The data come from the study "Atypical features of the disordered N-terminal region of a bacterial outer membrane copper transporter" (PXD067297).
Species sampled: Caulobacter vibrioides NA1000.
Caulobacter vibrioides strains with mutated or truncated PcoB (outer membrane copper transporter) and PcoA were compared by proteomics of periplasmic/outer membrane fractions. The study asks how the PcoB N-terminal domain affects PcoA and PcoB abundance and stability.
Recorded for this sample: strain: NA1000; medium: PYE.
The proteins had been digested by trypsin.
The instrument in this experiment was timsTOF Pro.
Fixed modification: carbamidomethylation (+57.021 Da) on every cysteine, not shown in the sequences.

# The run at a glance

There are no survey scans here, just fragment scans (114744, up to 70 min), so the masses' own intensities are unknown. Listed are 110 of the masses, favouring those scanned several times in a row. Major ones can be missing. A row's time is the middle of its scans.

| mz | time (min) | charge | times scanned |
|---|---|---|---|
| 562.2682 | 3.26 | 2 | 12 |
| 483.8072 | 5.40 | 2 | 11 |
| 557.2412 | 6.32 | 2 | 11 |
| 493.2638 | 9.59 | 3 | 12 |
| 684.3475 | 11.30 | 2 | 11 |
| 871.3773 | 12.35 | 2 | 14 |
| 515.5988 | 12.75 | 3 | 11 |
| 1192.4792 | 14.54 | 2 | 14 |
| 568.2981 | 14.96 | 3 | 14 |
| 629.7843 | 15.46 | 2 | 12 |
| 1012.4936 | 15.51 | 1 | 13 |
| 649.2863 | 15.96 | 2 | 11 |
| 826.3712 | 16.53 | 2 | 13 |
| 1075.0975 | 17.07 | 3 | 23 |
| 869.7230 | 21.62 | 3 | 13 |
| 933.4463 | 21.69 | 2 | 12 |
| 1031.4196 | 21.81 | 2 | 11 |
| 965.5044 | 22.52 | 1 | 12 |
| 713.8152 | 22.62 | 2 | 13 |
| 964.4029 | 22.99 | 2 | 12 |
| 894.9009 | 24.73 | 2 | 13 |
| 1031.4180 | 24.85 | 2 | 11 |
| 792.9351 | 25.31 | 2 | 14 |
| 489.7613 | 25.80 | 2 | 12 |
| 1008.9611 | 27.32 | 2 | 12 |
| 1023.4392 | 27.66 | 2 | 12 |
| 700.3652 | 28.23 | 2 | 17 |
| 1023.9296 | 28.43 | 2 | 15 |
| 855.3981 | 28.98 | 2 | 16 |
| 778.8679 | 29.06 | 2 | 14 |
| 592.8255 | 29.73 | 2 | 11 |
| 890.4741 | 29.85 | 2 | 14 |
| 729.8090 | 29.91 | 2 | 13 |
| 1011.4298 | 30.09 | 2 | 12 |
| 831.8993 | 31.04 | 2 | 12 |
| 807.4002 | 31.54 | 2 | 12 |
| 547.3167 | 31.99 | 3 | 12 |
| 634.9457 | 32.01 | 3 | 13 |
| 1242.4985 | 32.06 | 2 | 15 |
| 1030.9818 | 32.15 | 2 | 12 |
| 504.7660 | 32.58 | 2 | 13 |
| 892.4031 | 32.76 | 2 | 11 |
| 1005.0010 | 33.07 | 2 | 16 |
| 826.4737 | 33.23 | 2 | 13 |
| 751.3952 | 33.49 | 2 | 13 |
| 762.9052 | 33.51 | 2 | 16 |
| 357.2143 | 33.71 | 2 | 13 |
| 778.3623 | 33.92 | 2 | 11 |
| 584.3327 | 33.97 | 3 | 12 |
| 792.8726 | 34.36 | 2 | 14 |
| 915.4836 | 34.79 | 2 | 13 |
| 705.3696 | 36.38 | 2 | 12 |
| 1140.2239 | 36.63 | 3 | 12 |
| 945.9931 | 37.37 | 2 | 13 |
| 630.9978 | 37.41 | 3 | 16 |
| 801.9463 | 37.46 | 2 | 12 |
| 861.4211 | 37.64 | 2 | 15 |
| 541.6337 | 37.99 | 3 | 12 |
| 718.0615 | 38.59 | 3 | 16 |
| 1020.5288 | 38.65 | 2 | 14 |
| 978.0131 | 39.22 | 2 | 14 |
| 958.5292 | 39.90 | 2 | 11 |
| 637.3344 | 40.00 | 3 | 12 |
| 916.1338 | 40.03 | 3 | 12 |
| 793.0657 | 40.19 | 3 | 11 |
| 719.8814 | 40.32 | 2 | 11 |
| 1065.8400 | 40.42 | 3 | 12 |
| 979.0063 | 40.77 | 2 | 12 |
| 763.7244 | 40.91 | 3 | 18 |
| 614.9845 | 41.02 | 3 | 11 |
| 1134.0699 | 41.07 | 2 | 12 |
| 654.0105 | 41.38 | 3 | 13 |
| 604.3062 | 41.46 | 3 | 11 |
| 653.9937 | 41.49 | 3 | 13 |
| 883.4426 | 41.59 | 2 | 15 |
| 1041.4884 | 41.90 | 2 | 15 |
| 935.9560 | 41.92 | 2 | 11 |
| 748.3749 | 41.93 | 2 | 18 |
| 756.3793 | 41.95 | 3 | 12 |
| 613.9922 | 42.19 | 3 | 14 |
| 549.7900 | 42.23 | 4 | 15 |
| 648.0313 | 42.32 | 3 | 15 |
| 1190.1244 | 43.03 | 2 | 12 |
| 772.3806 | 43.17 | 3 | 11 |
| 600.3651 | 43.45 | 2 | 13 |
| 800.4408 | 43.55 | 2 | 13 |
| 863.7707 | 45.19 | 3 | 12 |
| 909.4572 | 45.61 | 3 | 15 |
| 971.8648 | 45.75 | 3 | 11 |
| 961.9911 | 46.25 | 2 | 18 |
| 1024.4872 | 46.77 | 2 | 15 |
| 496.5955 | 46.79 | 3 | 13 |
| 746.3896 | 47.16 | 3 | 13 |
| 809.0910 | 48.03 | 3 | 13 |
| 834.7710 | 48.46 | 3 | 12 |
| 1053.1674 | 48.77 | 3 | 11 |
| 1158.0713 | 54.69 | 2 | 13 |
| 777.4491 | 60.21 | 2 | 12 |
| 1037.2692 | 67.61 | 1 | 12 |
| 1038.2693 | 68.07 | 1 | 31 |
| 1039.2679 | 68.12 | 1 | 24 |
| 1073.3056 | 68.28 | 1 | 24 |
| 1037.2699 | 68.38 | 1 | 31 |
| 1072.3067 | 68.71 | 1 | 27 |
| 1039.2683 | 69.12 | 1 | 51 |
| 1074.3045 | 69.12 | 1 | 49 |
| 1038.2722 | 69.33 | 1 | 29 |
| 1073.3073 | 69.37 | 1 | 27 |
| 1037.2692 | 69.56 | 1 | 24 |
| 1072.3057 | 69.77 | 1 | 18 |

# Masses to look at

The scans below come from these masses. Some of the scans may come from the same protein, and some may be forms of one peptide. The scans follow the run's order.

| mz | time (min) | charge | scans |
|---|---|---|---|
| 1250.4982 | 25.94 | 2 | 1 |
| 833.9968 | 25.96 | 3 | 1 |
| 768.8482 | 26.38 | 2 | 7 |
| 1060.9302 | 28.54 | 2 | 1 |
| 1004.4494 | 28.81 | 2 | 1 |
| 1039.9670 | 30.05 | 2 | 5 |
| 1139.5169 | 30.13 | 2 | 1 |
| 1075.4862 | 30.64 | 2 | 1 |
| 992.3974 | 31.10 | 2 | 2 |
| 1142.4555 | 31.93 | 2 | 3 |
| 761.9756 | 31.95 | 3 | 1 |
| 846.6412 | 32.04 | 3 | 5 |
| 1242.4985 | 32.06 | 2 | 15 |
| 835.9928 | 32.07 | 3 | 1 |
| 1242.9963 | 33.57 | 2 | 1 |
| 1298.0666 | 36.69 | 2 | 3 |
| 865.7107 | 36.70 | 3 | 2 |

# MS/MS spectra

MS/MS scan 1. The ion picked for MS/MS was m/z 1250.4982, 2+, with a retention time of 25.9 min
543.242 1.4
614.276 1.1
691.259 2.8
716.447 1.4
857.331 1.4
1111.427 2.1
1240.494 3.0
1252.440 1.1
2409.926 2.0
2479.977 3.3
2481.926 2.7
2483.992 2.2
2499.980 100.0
Suggested sequence: AAEAEAAQDM[Oxidation]AEGGAGSFEGDHYEA (60%)
Ion assignments: precursor (2499.980) | y6 (691.259) | y10 (1111.427) | b6 (543.242) | b7 (614.276)

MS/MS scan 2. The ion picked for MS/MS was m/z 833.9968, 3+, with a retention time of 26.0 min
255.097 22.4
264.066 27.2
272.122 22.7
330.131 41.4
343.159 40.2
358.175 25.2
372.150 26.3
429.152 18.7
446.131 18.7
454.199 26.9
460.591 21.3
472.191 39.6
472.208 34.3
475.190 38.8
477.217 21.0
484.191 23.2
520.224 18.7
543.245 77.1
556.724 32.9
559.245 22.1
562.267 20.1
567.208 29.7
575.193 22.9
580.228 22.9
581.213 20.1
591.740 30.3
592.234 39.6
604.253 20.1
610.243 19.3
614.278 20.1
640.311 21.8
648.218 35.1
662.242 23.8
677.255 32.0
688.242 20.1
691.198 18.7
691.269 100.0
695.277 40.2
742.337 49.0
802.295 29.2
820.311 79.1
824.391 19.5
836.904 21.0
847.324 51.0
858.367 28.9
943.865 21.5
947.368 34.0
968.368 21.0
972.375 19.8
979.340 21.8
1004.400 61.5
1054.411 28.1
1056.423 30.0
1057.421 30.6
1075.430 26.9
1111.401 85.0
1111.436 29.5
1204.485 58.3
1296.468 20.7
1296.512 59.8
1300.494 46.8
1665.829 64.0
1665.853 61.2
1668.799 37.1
Suggested sequence: AAEAEAAQDM[Oxidation]AEGGAGSFEGDHYEA (99%)
Ion assignments: y6 (691.269) | y7 (820.311) | b6 (543.245) | b10 (1004.400) | y13 (1296.512) | b12 (1204.485) | b8 (742.337) | int EAE (330.131) | b4 (343.159) | y8-H2O++ (475.190) | b5 (472.208) | b11-H2O (1057.421) | y11++ (591.740) | y10 (1111.436) | y7-H2O (802.295) | y9 (1054.411) | b5-H2O (454.199) | b11 (1075.430) | y8++ (484.191) | b3 (272.122) | y18++ (943.865) | b7 (614.278)

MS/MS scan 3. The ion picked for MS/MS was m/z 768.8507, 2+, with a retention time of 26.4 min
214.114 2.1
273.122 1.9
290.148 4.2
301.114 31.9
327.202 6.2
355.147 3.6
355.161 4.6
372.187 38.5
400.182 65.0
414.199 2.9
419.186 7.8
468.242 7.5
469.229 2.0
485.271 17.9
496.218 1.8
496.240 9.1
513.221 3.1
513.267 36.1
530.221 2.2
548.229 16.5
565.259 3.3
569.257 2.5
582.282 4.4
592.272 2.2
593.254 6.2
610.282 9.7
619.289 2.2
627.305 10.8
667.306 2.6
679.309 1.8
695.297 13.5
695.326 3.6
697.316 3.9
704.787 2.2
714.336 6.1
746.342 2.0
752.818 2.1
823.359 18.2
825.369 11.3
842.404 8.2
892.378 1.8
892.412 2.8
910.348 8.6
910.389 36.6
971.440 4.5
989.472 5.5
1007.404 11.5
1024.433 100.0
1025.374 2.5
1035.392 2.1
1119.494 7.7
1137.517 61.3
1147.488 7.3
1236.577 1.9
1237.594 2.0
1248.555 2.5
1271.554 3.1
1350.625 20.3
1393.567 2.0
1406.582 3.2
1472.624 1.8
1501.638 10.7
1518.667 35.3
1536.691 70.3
Suggested sequence: GENVINSQFEEDR (99%)
Ion assignments: y8 (1024.433) | precursor (1536.691) | b4 (400.182) | y9 (1137.517) | a4 (372.187) | y7 (910.389) | b5 (513.267) | b3 (301.114) | y11 (1350.625) | y6 (823.359) | a5 (485.271) | y4 (548.229) | y5 (695.297) | y8-NH3 (1007.404) | b8-NH3 (825.369) | b6 (627.305) | b6-NH3 (610.282) | b5-NH3 (496.240) | b8 (842.404) | y3 (419.186) | y9-H2O (1119.494) | int NVI (327.202) | b7 (714.336) | b9 (989.472) | y2 (290.148) | b7-NH3 (697.316) | y11-NH3++ (667.306) | y9++ (569.257) | y4-H2O (530.221) | a3 (273.122) | y10 (1236.577) | y7-H2O (892.378)

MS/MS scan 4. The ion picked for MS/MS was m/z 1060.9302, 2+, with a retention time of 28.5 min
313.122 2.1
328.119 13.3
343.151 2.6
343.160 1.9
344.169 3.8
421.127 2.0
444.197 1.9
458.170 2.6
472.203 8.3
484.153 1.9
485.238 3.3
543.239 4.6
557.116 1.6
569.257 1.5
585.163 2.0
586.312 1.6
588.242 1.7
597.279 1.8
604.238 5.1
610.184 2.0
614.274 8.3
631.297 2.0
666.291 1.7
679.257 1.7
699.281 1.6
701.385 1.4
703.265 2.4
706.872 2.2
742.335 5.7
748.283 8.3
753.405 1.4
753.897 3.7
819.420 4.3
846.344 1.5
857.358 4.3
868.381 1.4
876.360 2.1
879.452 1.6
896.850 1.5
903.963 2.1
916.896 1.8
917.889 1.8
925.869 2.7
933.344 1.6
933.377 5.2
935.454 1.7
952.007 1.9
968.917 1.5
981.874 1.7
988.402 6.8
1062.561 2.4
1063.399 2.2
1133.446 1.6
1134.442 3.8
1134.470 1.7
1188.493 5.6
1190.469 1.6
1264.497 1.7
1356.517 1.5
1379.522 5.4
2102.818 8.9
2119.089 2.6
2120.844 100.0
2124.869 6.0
Against scan 2, the neutral mass is about 379.12 Da lighter. Shared peaks include scan 2's b4, b5, b6, b7 and b8.
Suggested sequence: AAEAEAAQDMAEGGAGSFEGDH (99%)
Ion assignments: precursor (2120.844) | y3 (328.119) | y7 (748.283) | b5 (472.203) | b7 (614.274) | b10 (988.402) | b8 (742.335) | b12 (1188.493) | y14 (1379.522) | y10 (933.377) | y5 (604.238) | b6 (543.239) | b9 (857.358) | y9 (876.360) | b4 (343.160) | y13 (1264.497) | y12 (1133.446) | b15-NH3 (1356.517)

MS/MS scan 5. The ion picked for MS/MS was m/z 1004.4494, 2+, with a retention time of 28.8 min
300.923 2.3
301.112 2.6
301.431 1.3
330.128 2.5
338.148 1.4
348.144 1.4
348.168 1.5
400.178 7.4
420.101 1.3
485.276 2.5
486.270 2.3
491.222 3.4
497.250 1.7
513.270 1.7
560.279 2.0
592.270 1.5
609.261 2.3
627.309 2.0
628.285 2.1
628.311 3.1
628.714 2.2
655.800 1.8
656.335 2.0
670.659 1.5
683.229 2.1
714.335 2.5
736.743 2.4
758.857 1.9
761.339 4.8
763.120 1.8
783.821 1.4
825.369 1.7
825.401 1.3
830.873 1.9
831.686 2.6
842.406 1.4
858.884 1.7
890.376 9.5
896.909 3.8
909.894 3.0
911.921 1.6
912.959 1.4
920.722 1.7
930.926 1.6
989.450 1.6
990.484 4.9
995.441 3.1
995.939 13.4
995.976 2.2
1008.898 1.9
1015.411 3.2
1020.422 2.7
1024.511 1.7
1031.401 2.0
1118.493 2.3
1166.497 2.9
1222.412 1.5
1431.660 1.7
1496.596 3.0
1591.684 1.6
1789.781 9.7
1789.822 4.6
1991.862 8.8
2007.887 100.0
Relative to scan 3, this peptide measures about 471.20 Da heavier. The peaks in common include that scan's b3, b4, b5, b6, b7, b8 and b9. Moved by the same mass: that scan's y2 to 761.339 (y7 here), y3 to 890.376 (y8 here), y5 to 1166.497 (y10 here).
Suggested sequence: GENVINSQFEEDRAAEAE (99%)
Ion assignments: precursor (2007.887) | precursor-NH3++ (995.939) | b16 (1789.781) | y8 (890.376) | b4 (400.178) | y7 (761.339) | y6-H2O (628.311) | precursor-H2O++ (995.441) | y10 (1166.497) | b3 (301.112) | b7 (714.335) | y3-H2O (330.128) | b10 (1118.493) | b6 (627.309) | b15++ (830.873) | b5 (513.270) | b8-NH3 (825.369) | y14-NH3 (1591.684) | b17++ (930.926) | b9 (989.450) | y3 (348.144) | b8 (842.406)

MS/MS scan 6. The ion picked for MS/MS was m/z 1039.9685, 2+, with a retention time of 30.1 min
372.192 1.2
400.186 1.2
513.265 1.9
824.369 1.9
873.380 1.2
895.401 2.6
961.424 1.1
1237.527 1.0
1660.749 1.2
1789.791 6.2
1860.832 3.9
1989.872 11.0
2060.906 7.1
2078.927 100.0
Compared with scan 5, this peptide measures about 71.04 Da heavier. Shared peaks include scan 5's b4, b5 and b16. Moved by the same mass: that scan's y8 to 961.424 (y9 here), y10 to 1237.527 (y11 here).
Suggested sequence: GENVINSQFEEDRAAEAEA (90%)
Ion assignments: precursor (2078.927) | b18 (1989.872) | b16 (1789.791) | b17 (1860.832) | b16++ (895.401) | b5 (513.265) | b4 (400.186) | b15 (1660.749) | y9 (961.424) | y11 (1237.527)

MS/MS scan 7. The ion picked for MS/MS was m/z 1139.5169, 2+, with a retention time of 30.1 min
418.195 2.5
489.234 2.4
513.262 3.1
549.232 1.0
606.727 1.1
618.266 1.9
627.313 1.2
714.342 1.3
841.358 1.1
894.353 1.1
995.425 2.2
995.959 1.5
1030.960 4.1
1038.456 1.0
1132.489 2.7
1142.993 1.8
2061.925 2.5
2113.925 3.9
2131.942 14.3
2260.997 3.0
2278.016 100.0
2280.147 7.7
Compared with scan 5, this peptide measures about 270.13 Da heavier. Recurring here: scan 5's b5, b6 and b7. Moved by the same mass: that scan's y3 to 618.266 (y6 here).
Suggested sequence: GENVINSQFEEDRAAEAEAAQ (90%)
Ion assignments: precursor (2278.016) | b20 (2131.942) | b19++ (1030.960) | b20-H2O (2113.925) | b5 (513.262) | y4 (418.195) | y5 (489.234) | b18++ (995.425) | y6 (618.266) | b7 (714.342) | b6 (627.313)

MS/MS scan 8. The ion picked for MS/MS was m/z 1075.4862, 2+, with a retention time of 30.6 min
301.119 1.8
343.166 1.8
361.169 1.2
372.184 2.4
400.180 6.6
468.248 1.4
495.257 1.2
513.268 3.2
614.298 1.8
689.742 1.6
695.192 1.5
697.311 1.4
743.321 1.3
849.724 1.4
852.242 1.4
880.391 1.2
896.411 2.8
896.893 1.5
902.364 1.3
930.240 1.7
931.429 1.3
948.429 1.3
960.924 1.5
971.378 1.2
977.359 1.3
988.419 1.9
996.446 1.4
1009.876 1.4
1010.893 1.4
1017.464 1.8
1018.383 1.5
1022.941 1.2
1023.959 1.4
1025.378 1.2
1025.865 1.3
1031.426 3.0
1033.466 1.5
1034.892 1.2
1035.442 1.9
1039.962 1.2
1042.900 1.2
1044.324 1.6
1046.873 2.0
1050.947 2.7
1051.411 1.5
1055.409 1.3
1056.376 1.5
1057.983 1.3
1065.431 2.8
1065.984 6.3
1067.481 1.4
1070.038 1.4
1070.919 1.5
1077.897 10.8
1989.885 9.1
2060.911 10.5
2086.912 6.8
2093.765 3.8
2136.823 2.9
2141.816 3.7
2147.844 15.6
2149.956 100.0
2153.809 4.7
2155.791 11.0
Relative to scan 6, the neutral mass is about 71.04 Da heavier. The peaks in common include scan 6's b4, b5 and b18.
Suggested sequence: GENVINSQFEEDRAAEAEAA (70%)
Ion assignments: precursor (2149.956) | b19 (2060.911) | b18 (1989.885) | b4 (400.180) | b5 (513.268) | b3 (301.119) | y4-H2O (343.166) | b7-NH3 (697.311) | y4 (361.169) | b5-H2O (495.257)

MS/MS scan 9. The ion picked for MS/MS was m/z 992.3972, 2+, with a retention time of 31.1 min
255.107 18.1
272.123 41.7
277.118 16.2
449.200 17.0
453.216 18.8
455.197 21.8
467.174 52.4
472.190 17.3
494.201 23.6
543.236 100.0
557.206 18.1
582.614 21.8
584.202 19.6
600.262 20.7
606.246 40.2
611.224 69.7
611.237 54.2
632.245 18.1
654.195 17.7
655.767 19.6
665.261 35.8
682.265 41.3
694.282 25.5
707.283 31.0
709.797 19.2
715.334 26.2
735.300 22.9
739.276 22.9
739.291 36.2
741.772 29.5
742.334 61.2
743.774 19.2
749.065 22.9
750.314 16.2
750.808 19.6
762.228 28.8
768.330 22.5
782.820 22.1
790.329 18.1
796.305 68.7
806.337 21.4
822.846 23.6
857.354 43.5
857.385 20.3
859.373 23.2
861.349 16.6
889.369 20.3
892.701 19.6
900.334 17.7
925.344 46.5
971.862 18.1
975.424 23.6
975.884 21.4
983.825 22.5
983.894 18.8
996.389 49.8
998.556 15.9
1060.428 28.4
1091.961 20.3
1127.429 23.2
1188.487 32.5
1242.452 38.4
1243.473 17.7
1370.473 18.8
Compared with scan 4, the neutral mass is about 137.07 Da lighter. Recurring here: scan 4's b6, b8, b9 and b12. Moved by the same mass: that scan's y5 to 467.174 (y4 here), y9 to 739.291 (y8 here), y10 to 796.305 (y9 here), y12 to 996.389 (y11 here), y13 to 1127.429 (y12 here).
Suggested sequence: AAEAEAAQDMAEGGAGSFEGD (99%)
Ion assignments: b6 (543.236) | y9 (796.305) | b8 (742.334) | y6 (611.237) | y4 (467.174) | y11 (996.389) | y10 (925.344) | b9 (857.354) | b3 (272.123) | y7 (682.265) | y13 (1242.452) | y8 (739.291) | b12 (1188.487) | y12 (1127.429) | precursor-NH3++ (983.894)

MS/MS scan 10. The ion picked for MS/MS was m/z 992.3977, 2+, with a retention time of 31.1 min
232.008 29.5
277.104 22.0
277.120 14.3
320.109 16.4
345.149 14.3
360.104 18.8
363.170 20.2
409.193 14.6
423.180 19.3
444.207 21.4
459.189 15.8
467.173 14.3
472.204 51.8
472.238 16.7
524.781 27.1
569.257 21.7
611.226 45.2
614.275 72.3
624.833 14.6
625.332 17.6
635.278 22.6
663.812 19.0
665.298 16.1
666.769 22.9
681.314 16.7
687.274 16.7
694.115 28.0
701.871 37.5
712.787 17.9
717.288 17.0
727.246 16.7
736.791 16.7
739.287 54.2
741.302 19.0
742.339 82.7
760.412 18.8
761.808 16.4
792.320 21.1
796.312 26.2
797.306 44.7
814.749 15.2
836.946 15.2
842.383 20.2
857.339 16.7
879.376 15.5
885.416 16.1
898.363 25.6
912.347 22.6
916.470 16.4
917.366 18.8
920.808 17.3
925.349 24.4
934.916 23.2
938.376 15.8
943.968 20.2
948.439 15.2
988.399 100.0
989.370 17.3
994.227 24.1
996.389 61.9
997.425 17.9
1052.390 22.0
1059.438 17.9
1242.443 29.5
Same precursor as scan 9 and at about the same time. Shared peaks include scan 9's b8, y4, y6, y8, y9, y10, y11 and y13.
Suggested sequence: AAEAEAAQDMAEGGAGSFEGD (99%)
Ion assignments: b10 (988.399) | b8 (742.339) | b7 (614.275) | y11 (996.389) | y8 (739.287) | b5 (472.204) | y6 (611.226) | y13 (1242.443) | y9 (796.312) | y10 (925.349) | a5 (444.207) | b11 (1059.438) | y3 (320.109) | y4 (467.173)

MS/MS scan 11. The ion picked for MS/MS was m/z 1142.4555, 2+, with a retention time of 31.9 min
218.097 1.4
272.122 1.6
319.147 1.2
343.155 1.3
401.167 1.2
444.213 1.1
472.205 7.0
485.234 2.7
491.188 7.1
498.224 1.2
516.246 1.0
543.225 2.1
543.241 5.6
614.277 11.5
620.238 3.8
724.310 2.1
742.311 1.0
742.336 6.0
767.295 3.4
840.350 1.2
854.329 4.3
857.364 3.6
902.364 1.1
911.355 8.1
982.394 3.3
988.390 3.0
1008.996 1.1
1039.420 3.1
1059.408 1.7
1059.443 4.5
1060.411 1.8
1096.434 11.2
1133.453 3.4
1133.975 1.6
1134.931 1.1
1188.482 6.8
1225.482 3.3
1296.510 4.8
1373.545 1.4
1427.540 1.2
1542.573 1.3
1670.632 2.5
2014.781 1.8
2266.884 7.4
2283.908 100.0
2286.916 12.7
Relative to scan 4, the neutral mass is about 163.05 Da heavier. The peaks in common include scan 4's b4, b5, b6, b7, b8, b9, b10 and b12. Moved by the same mass: scan 4's y5 to 767.295 (y6 here), y9 to 1039.420 (y10 here), y10 to 1096.434 (y11 here), y12 to 1296.510 (y13 here), y13 to 1427.540 (y14 here).
Suggested sequence: AAEAEAAQDMAEGGAGSFEGDHY (99%)
Ion assignments: precursor (2283.908) | b7 (614.277) | y11 (1096.434) | y8 (911.355) | y4 (491.188) | b5 (472.205) | b12 (1188.482) | b8 (742.336) | b6 (543.241) | y13 (1296.510) | b11 (1059.443) | y7 (854.329) | y5 (620.238) | b9 (857.364) | y6 (767.295) | precursor-H2O++ (1133.453) | y12 (1225.482) | y9 (982.394) | y10 (1039.420) | b10 (988.390) | y16 (1670.632) | b3 (272.122) | b15 (1373.545) | b4 (343.155) | y15 (1542.573) | y14 (1427.540) | b9-NH3 (840.350) | int AEAE (401.167)

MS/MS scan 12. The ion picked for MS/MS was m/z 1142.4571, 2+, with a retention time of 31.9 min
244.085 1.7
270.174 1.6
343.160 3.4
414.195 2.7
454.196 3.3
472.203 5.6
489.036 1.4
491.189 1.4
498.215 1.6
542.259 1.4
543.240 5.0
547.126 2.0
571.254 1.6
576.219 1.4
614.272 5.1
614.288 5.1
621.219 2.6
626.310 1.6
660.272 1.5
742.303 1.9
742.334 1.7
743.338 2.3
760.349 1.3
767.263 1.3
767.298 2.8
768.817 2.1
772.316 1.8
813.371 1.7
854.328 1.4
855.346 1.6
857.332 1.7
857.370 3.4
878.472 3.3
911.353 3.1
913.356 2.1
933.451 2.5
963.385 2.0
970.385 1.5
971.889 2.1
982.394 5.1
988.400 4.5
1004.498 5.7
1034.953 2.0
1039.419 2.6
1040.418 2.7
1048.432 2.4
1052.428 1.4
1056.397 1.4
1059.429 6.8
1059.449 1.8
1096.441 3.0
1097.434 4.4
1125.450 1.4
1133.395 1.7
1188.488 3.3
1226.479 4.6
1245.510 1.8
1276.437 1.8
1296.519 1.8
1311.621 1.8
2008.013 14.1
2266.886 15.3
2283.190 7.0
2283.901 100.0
Same precursor as scan 11 and at about the same time. Recurring here: that scan's y4, y6, y7, y8, y9, y10, y11 and y13.
Suggested sequence: AAEAEAAQDMAEGGAGSFEGDHY (99%)
Ion assignments: precursor (2283.901) | b5 (472.203) | y9 (982.394) | b7 (614.272) | b6 (543.240) | b10 (988.400) | b4 (343.160) | b9 (857.370) | b5-H2O (454.196) | b12 (1188.488) | y8 (911.353) | y11 (1096.441) | y6 (767.298) | y10 M+1 (1040.418) | y10 (1039.419) | b13 (1245.510) | b11 (1059.449) | y13 (1296.519) | b8 (742.334) | b10-H2O (970.385) | y7 (854.328) | y4 (491.189)

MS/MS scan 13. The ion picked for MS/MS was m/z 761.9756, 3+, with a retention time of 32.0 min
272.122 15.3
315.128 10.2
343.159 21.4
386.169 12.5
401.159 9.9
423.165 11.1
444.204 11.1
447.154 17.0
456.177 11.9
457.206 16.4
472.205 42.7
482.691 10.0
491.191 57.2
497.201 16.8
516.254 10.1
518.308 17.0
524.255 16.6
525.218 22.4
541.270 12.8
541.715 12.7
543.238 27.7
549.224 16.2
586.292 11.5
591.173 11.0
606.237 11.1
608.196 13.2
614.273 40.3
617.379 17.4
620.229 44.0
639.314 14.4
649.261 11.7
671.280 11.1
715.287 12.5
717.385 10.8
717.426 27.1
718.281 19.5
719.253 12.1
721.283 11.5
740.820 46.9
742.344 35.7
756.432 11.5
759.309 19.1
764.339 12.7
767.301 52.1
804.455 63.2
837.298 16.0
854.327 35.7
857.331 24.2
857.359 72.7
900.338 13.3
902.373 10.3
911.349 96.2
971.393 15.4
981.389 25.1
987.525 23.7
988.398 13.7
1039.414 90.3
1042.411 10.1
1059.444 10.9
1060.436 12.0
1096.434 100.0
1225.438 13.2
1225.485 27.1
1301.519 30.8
The same neutral mass as scan 12, in a different charge state and at about the same time. Recurring here: scan 12's b10, b11, y4, y6, y7, y8, y10 and y11.
Suggested sequence: AAEAEAAQDMAEGGAGSFEGDHY (99%)
Ion assignments: y11 (1096.434) | y8 (911.349) | y10 (1039.414) | b9 (857.359) | y4 (491.191) | y6 (767.301) | y5 (620.229) | b5 (472.205) | b7 (614.273) | b8 (742.344) | y7 (854.327) | b6 (543.238) | y12 (1225.485) | b4 (343.159) | int DMAE (447.154) | y19++ (971.393) | b3 (272.122) | b10 (988.398) | y8++ (456.177) | a5 (444.204) | b11 (1059.444) | int AQD (315.128) | b11-NH3 (1042.411) | y9-H2O++ (482.691)

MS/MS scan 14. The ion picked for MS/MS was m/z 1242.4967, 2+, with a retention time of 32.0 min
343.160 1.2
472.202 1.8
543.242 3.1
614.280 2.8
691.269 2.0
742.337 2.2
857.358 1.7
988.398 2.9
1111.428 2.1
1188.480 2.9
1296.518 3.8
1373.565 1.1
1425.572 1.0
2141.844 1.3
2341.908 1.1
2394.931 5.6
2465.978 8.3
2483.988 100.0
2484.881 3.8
Compared with scan 2, this peptide measures about 15.99 Da lighter. The peaks in common include that scan's b4, b5, b6, b7, b8, y6, y10 and y13. Shifted by that mass: scan 2's b10 to 988.398, b12 to 1188.480.
Suggested sequence: AAEAEAAQDMAEGGAGSFEGDHYEA (99%)
Ion assignments: precursor (2483.988) | b24 (2394.931) | y13 (1296.518) | b6 (543.242) | b10 (988.398) | b12 (1188.480) | b7 (614.280) | b8 (742.337) | y10 (1111.428) | y6 (691.269) | b5 (472.202) | b9 (857.358) | y21 (2141.844) | b4 (343.160) | y23 (2341.908) | b15 (1373.565) | y14 (1425.572)

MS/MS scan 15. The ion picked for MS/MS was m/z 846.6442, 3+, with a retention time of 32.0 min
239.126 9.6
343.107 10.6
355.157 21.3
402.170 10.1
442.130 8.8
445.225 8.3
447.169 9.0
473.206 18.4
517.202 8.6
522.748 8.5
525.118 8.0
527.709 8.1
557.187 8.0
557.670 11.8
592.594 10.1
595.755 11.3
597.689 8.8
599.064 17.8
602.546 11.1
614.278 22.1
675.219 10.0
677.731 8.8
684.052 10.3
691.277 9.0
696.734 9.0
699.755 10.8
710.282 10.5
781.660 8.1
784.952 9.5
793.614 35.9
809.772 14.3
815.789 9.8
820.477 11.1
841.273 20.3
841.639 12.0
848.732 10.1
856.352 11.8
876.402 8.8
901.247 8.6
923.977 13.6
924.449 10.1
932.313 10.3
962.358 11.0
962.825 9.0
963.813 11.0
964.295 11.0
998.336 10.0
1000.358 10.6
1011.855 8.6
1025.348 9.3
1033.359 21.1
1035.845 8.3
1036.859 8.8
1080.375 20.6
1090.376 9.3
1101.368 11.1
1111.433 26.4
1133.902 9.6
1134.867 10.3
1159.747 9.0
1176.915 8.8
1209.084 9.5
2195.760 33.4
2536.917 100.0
Suggested sequence: AAEAEAAQDM[Oxidation]AEGGAGSFEGDHYEA with a calcium ion in place of two protons (+37.947 Da); the site is not settled (40%)
Ion assignments: y21 (2195.760) | y10 (1111.433) | b7 (614.278) | y19++ (998.336) | y22++ (1133.902) | y20-NH3++ (1025.348) | y6 (691.277) | y18++ (962.825) | y9++ (527.709)

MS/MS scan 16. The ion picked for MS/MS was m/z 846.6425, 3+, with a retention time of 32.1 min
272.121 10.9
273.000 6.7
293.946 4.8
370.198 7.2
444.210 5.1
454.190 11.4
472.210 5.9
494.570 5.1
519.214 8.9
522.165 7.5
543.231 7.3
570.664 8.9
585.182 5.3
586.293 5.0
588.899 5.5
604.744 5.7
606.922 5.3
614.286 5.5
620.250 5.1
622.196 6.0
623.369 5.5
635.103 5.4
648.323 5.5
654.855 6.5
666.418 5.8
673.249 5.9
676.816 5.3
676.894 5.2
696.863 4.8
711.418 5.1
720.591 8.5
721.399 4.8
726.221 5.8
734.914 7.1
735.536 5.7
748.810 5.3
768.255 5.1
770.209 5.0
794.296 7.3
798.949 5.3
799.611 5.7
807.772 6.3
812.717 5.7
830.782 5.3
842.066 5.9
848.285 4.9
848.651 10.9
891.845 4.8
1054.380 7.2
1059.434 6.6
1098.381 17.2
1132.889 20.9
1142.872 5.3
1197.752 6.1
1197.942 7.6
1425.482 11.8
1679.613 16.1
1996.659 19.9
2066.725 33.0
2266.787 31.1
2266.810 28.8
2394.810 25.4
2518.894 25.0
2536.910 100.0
Suggested sequence: AAEAEAAQDM[Oxidation]AEGGAGSFEGDHYEA with a calcium ion in place of two protons (+37.947 Da); the site is not settled (40%)
Ion assignments: y20 (2066.725) | y22 (2266.810) | y21++ (1098.381) | b5-H2O (454.190) | b3 (272.121) | y4 (519.214) | b6 (543.231) | b5 (472.210) | y6-H2O (673.249) | b7 (614.286) | y15++ (748.810) | a5 (444.210) | y12++ (620.250)

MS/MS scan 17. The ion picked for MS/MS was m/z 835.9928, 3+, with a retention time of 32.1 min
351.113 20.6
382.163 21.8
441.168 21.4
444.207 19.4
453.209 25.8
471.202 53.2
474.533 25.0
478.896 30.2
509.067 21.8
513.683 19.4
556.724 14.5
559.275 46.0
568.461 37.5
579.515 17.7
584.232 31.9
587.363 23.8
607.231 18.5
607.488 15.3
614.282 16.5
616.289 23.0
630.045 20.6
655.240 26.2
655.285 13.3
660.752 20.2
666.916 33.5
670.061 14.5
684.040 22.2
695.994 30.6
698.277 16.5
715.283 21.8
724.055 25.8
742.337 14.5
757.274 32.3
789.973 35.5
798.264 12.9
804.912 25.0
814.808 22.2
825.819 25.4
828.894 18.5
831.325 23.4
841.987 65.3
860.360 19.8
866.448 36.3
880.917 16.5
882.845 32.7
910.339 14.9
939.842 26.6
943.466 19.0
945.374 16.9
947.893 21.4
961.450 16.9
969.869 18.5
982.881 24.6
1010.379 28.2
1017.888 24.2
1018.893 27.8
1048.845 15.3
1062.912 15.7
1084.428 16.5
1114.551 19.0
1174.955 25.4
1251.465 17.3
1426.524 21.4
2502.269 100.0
Suggested sequence: AAEAEAAQDMAEGGAGSFEGDHYEA, carrying a sodium ion in place of a proton (+21.982 Da) at an undetermined site (35%)
Ion assignments: b10 (1010.379) | y20++ (1017.888) | y3 (382.163) | b7 (614.282) | b22++ (1062.912) | b8 (742.337)

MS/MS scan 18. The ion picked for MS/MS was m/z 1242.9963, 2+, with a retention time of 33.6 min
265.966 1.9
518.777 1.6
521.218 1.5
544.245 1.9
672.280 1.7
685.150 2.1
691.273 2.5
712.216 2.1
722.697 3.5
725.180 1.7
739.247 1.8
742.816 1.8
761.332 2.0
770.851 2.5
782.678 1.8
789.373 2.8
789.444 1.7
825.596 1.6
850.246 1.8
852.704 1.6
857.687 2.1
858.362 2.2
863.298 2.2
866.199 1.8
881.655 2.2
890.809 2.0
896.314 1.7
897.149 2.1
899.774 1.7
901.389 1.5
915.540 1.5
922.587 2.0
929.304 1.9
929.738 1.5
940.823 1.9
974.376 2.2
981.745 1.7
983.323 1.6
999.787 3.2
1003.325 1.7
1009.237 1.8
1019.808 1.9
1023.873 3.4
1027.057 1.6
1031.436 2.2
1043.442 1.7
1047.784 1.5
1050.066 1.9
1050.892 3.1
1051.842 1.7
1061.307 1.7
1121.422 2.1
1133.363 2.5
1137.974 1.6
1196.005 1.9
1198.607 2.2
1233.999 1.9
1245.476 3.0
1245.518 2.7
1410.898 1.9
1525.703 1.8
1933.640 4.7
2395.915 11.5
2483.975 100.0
Suggested sequence: AAEAEAAQDMAEGGAGSFEGDHYEA via the M+1 peak (50%); else AAEAEAAQ[Deamidated]DMAEGGAGSFEGDHYEA (5%)
The extra dalton could be deamidation or an isotope peak.
Ion assignments under the best match: precursor (2483.975) | y24-NH3 (2395.915) | b13 (1245.518) | y6 (691.273) | precursor-NH3++ (1233.999)

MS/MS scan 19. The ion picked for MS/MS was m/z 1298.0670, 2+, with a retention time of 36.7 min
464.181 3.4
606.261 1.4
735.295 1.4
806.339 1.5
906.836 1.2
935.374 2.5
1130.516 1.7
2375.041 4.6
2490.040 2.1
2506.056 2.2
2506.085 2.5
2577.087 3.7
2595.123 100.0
Relative to scan 7, this peptide measures about 317.10 Da heavier. Moved by the same mass: that scan's y4 to 735.295 (y7 here), y5 to 806.339 (y8 here), y6 to 935.374 (y9 here).
Suggested sequence: GENVINSQFEEDRAAEAEAAQDMA (90%)
Ion assignments: precursor (2595.123) | b22 (2375.041) | y4 (464.181) | b23 (2506.085) | y9 (935.374) | b21++ (1130.516) | y8 (806.339) | y7 (735.295) | y6 (606.261)

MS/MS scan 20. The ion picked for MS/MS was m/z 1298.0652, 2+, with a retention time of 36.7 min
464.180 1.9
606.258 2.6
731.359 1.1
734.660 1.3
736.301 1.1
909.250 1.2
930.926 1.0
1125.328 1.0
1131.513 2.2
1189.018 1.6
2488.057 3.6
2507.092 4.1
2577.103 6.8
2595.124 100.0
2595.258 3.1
Suggested sequence: GENVINSQFEEDRAAEAEAAQDMA (60%)
Ion assignments: precursor (2595.124) | b23-H2O (2488.057) | y6 (606.258) | y4 (464.180) | b17++ (930.926)

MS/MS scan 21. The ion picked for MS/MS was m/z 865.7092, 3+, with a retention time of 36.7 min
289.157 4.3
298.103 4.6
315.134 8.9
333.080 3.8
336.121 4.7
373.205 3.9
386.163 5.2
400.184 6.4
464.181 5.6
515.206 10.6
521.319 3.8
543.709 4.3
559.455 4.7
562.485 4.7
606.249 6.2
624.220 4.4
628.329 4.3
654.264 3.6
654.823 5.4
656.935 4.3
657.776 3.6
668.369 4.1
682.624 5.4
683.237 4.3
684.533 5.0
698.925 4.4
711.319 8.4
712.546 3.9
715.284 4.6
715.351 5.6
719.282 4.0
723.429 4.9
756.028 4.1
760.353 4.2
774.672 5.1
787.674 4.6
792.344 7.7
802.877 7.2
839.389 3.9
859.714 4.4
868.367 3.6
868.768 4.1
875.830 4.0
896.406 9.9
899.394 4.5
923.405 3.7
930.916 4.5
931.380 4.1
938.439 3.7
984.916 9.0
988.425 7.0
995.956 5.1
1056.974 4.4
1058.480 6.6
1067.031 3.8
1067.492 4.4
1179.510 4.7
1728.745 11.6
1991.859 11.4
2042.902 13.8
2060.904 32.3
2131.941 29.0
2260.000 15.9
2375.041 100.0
Same neutral mass as scan 19, at another charge and at about the same time. The peaks in common include scan 19's b22, y4 and y6.
Suggested sequence: GENVINSQFEEDRAAEAEAAQDMA (70%)
Ion assignments: b22 (2375.041) | b19 (2060.904) | b20 (2131.941) | b21 (2260.000) | b19-H2O (2042.902) | y18++ (984.916) | b4 (400.184) | y6 (606.249) | y4 (464.181) | int AAQD (386.163) | y3 (336.121) | b22-NH3++ (1179.510) | b17++ (930.916) | precursor-H2O+++ (859.714) | y16-H2O++ (868.367)

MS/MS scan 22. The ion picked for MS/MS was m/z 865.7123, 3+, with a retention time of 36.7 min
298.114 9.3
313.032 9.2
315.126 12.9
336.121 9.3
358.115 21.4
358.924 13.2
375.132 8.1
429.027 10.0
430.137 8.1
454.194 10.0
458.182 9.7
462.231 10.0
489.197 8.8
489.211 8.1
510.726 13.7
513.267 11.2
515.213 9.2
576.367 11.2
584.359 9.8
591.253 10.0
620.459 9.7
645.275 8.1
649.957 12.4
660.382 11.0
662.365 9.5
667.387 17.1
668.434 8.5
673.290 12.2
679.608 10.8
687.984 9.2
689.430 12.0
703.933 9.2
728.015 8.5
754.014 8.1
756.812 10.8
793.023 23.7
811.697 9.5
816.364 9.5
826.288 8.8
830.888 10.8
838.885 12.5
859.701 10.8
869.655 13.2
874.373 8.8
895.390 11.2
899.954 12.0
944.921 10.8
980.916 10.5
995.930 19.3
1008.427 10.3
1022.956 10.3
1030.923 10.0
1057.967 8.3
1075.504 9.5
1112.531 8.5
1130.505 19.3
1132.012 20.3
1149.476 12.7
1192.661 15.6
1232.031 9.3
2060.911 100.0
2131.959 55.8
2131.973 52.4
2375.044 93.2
Suggested sequence: GENVINSQFEEDRAAEAEAAQDMA (45%)
Ion assignments: b19 (2060.911) | b22 (2375.044) | b20 (2131.959) | b21++ (1130.505) | b5 (513.267) | b16++ (895.390) | b15++ (830.888) | precursor-H2O+++ (859.701) | y3 (336.121) | b20-NH3++ (1057.967) | int QDM (375.132)

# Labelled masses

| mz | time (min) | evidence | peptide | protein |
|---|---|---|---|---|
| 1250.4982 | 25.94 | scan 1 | AAEAEAAQDM[Oxidation]AEGGAGSFEGDHYEA (uncertain) | rplI, if the peptide is right |
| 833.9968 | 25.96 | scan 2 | AAEAEAAQDM[Oxidation]AEGGAGSFEGDHYEA | rplI |
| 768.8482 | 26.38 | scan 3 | GENVINSQFEEDR | rplI |
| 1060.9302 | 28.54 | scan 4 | AAEAEAAQDMAEGGAGSFEGDH | rplI |
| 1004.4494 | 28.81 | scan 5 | GENVINSQFEEDRAAEAE | rplI |
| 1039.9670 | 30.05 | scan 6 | GENVINSQFEEDRAAEAEA | rplI |
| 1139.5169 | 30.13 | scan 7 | GENVINSQFEEDRAAEAEAAQ | rplI |
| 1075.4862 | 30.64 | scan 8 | GENVINSQFEEDRAAEAEAA (uncertain) | rplI, if the peptide is right |
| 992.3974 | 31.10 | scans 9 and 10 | AAEAEAAQDMAEGGAGSFEGD | rplI |
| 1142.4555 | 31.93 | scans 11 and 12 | AAEAEAAQDMAEGGAGSFEGDHY | rplI |
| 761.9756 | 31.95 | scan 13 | AAEAEAAQDMAEGGAGSFEGDHY | rplI |
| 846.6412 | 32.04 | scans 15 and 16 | AAEAEAAQDM[Oxidation]AEGGAGSFEGDHYEA, carrying a calcium ion in place of two protons (+37.947 Da) at an undetermined site (only a guess) | rplI, if the peptide is right |
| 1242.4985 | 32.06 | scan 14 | AAEAEAAQDMAEGGAGSFEGDHYEA | rplI |
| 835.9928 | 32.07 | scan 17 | AAEAEAAQDMAEGGAGSFEGDHYEA with a sodium ion in place of a proton (+21.982 Da) (unlocalised) (only a guess) | rplI, if the peptide is right |
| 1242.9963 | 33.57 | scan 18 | AAEAEAAQDMAEGGAGSFEGDHYEA via the M+1 peak (uncertain) | rplI, if the peptide is right |
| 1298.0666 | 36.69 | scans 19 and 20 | GENVINSQFEEDRAAEAEAAQDMA | rplI |
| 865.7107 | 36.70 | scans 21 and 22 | GENVINSQFEEDRAAEAEAAQDMA (uncertain) | rplI, if the peptide is right |

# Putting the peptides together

- Scans 2, 3, 4, 5, 6, 7, 9, 10, 11, 12, 13, 14 and 19: 9 peptides of Large ribosomal subunit protein bL9 (rplI, B8GVN4). These scans cover residues 157-194 of its 194 residues. Scans 1, 8, 15, 16, 17, 18, 20, 21 and 22 may belong here too.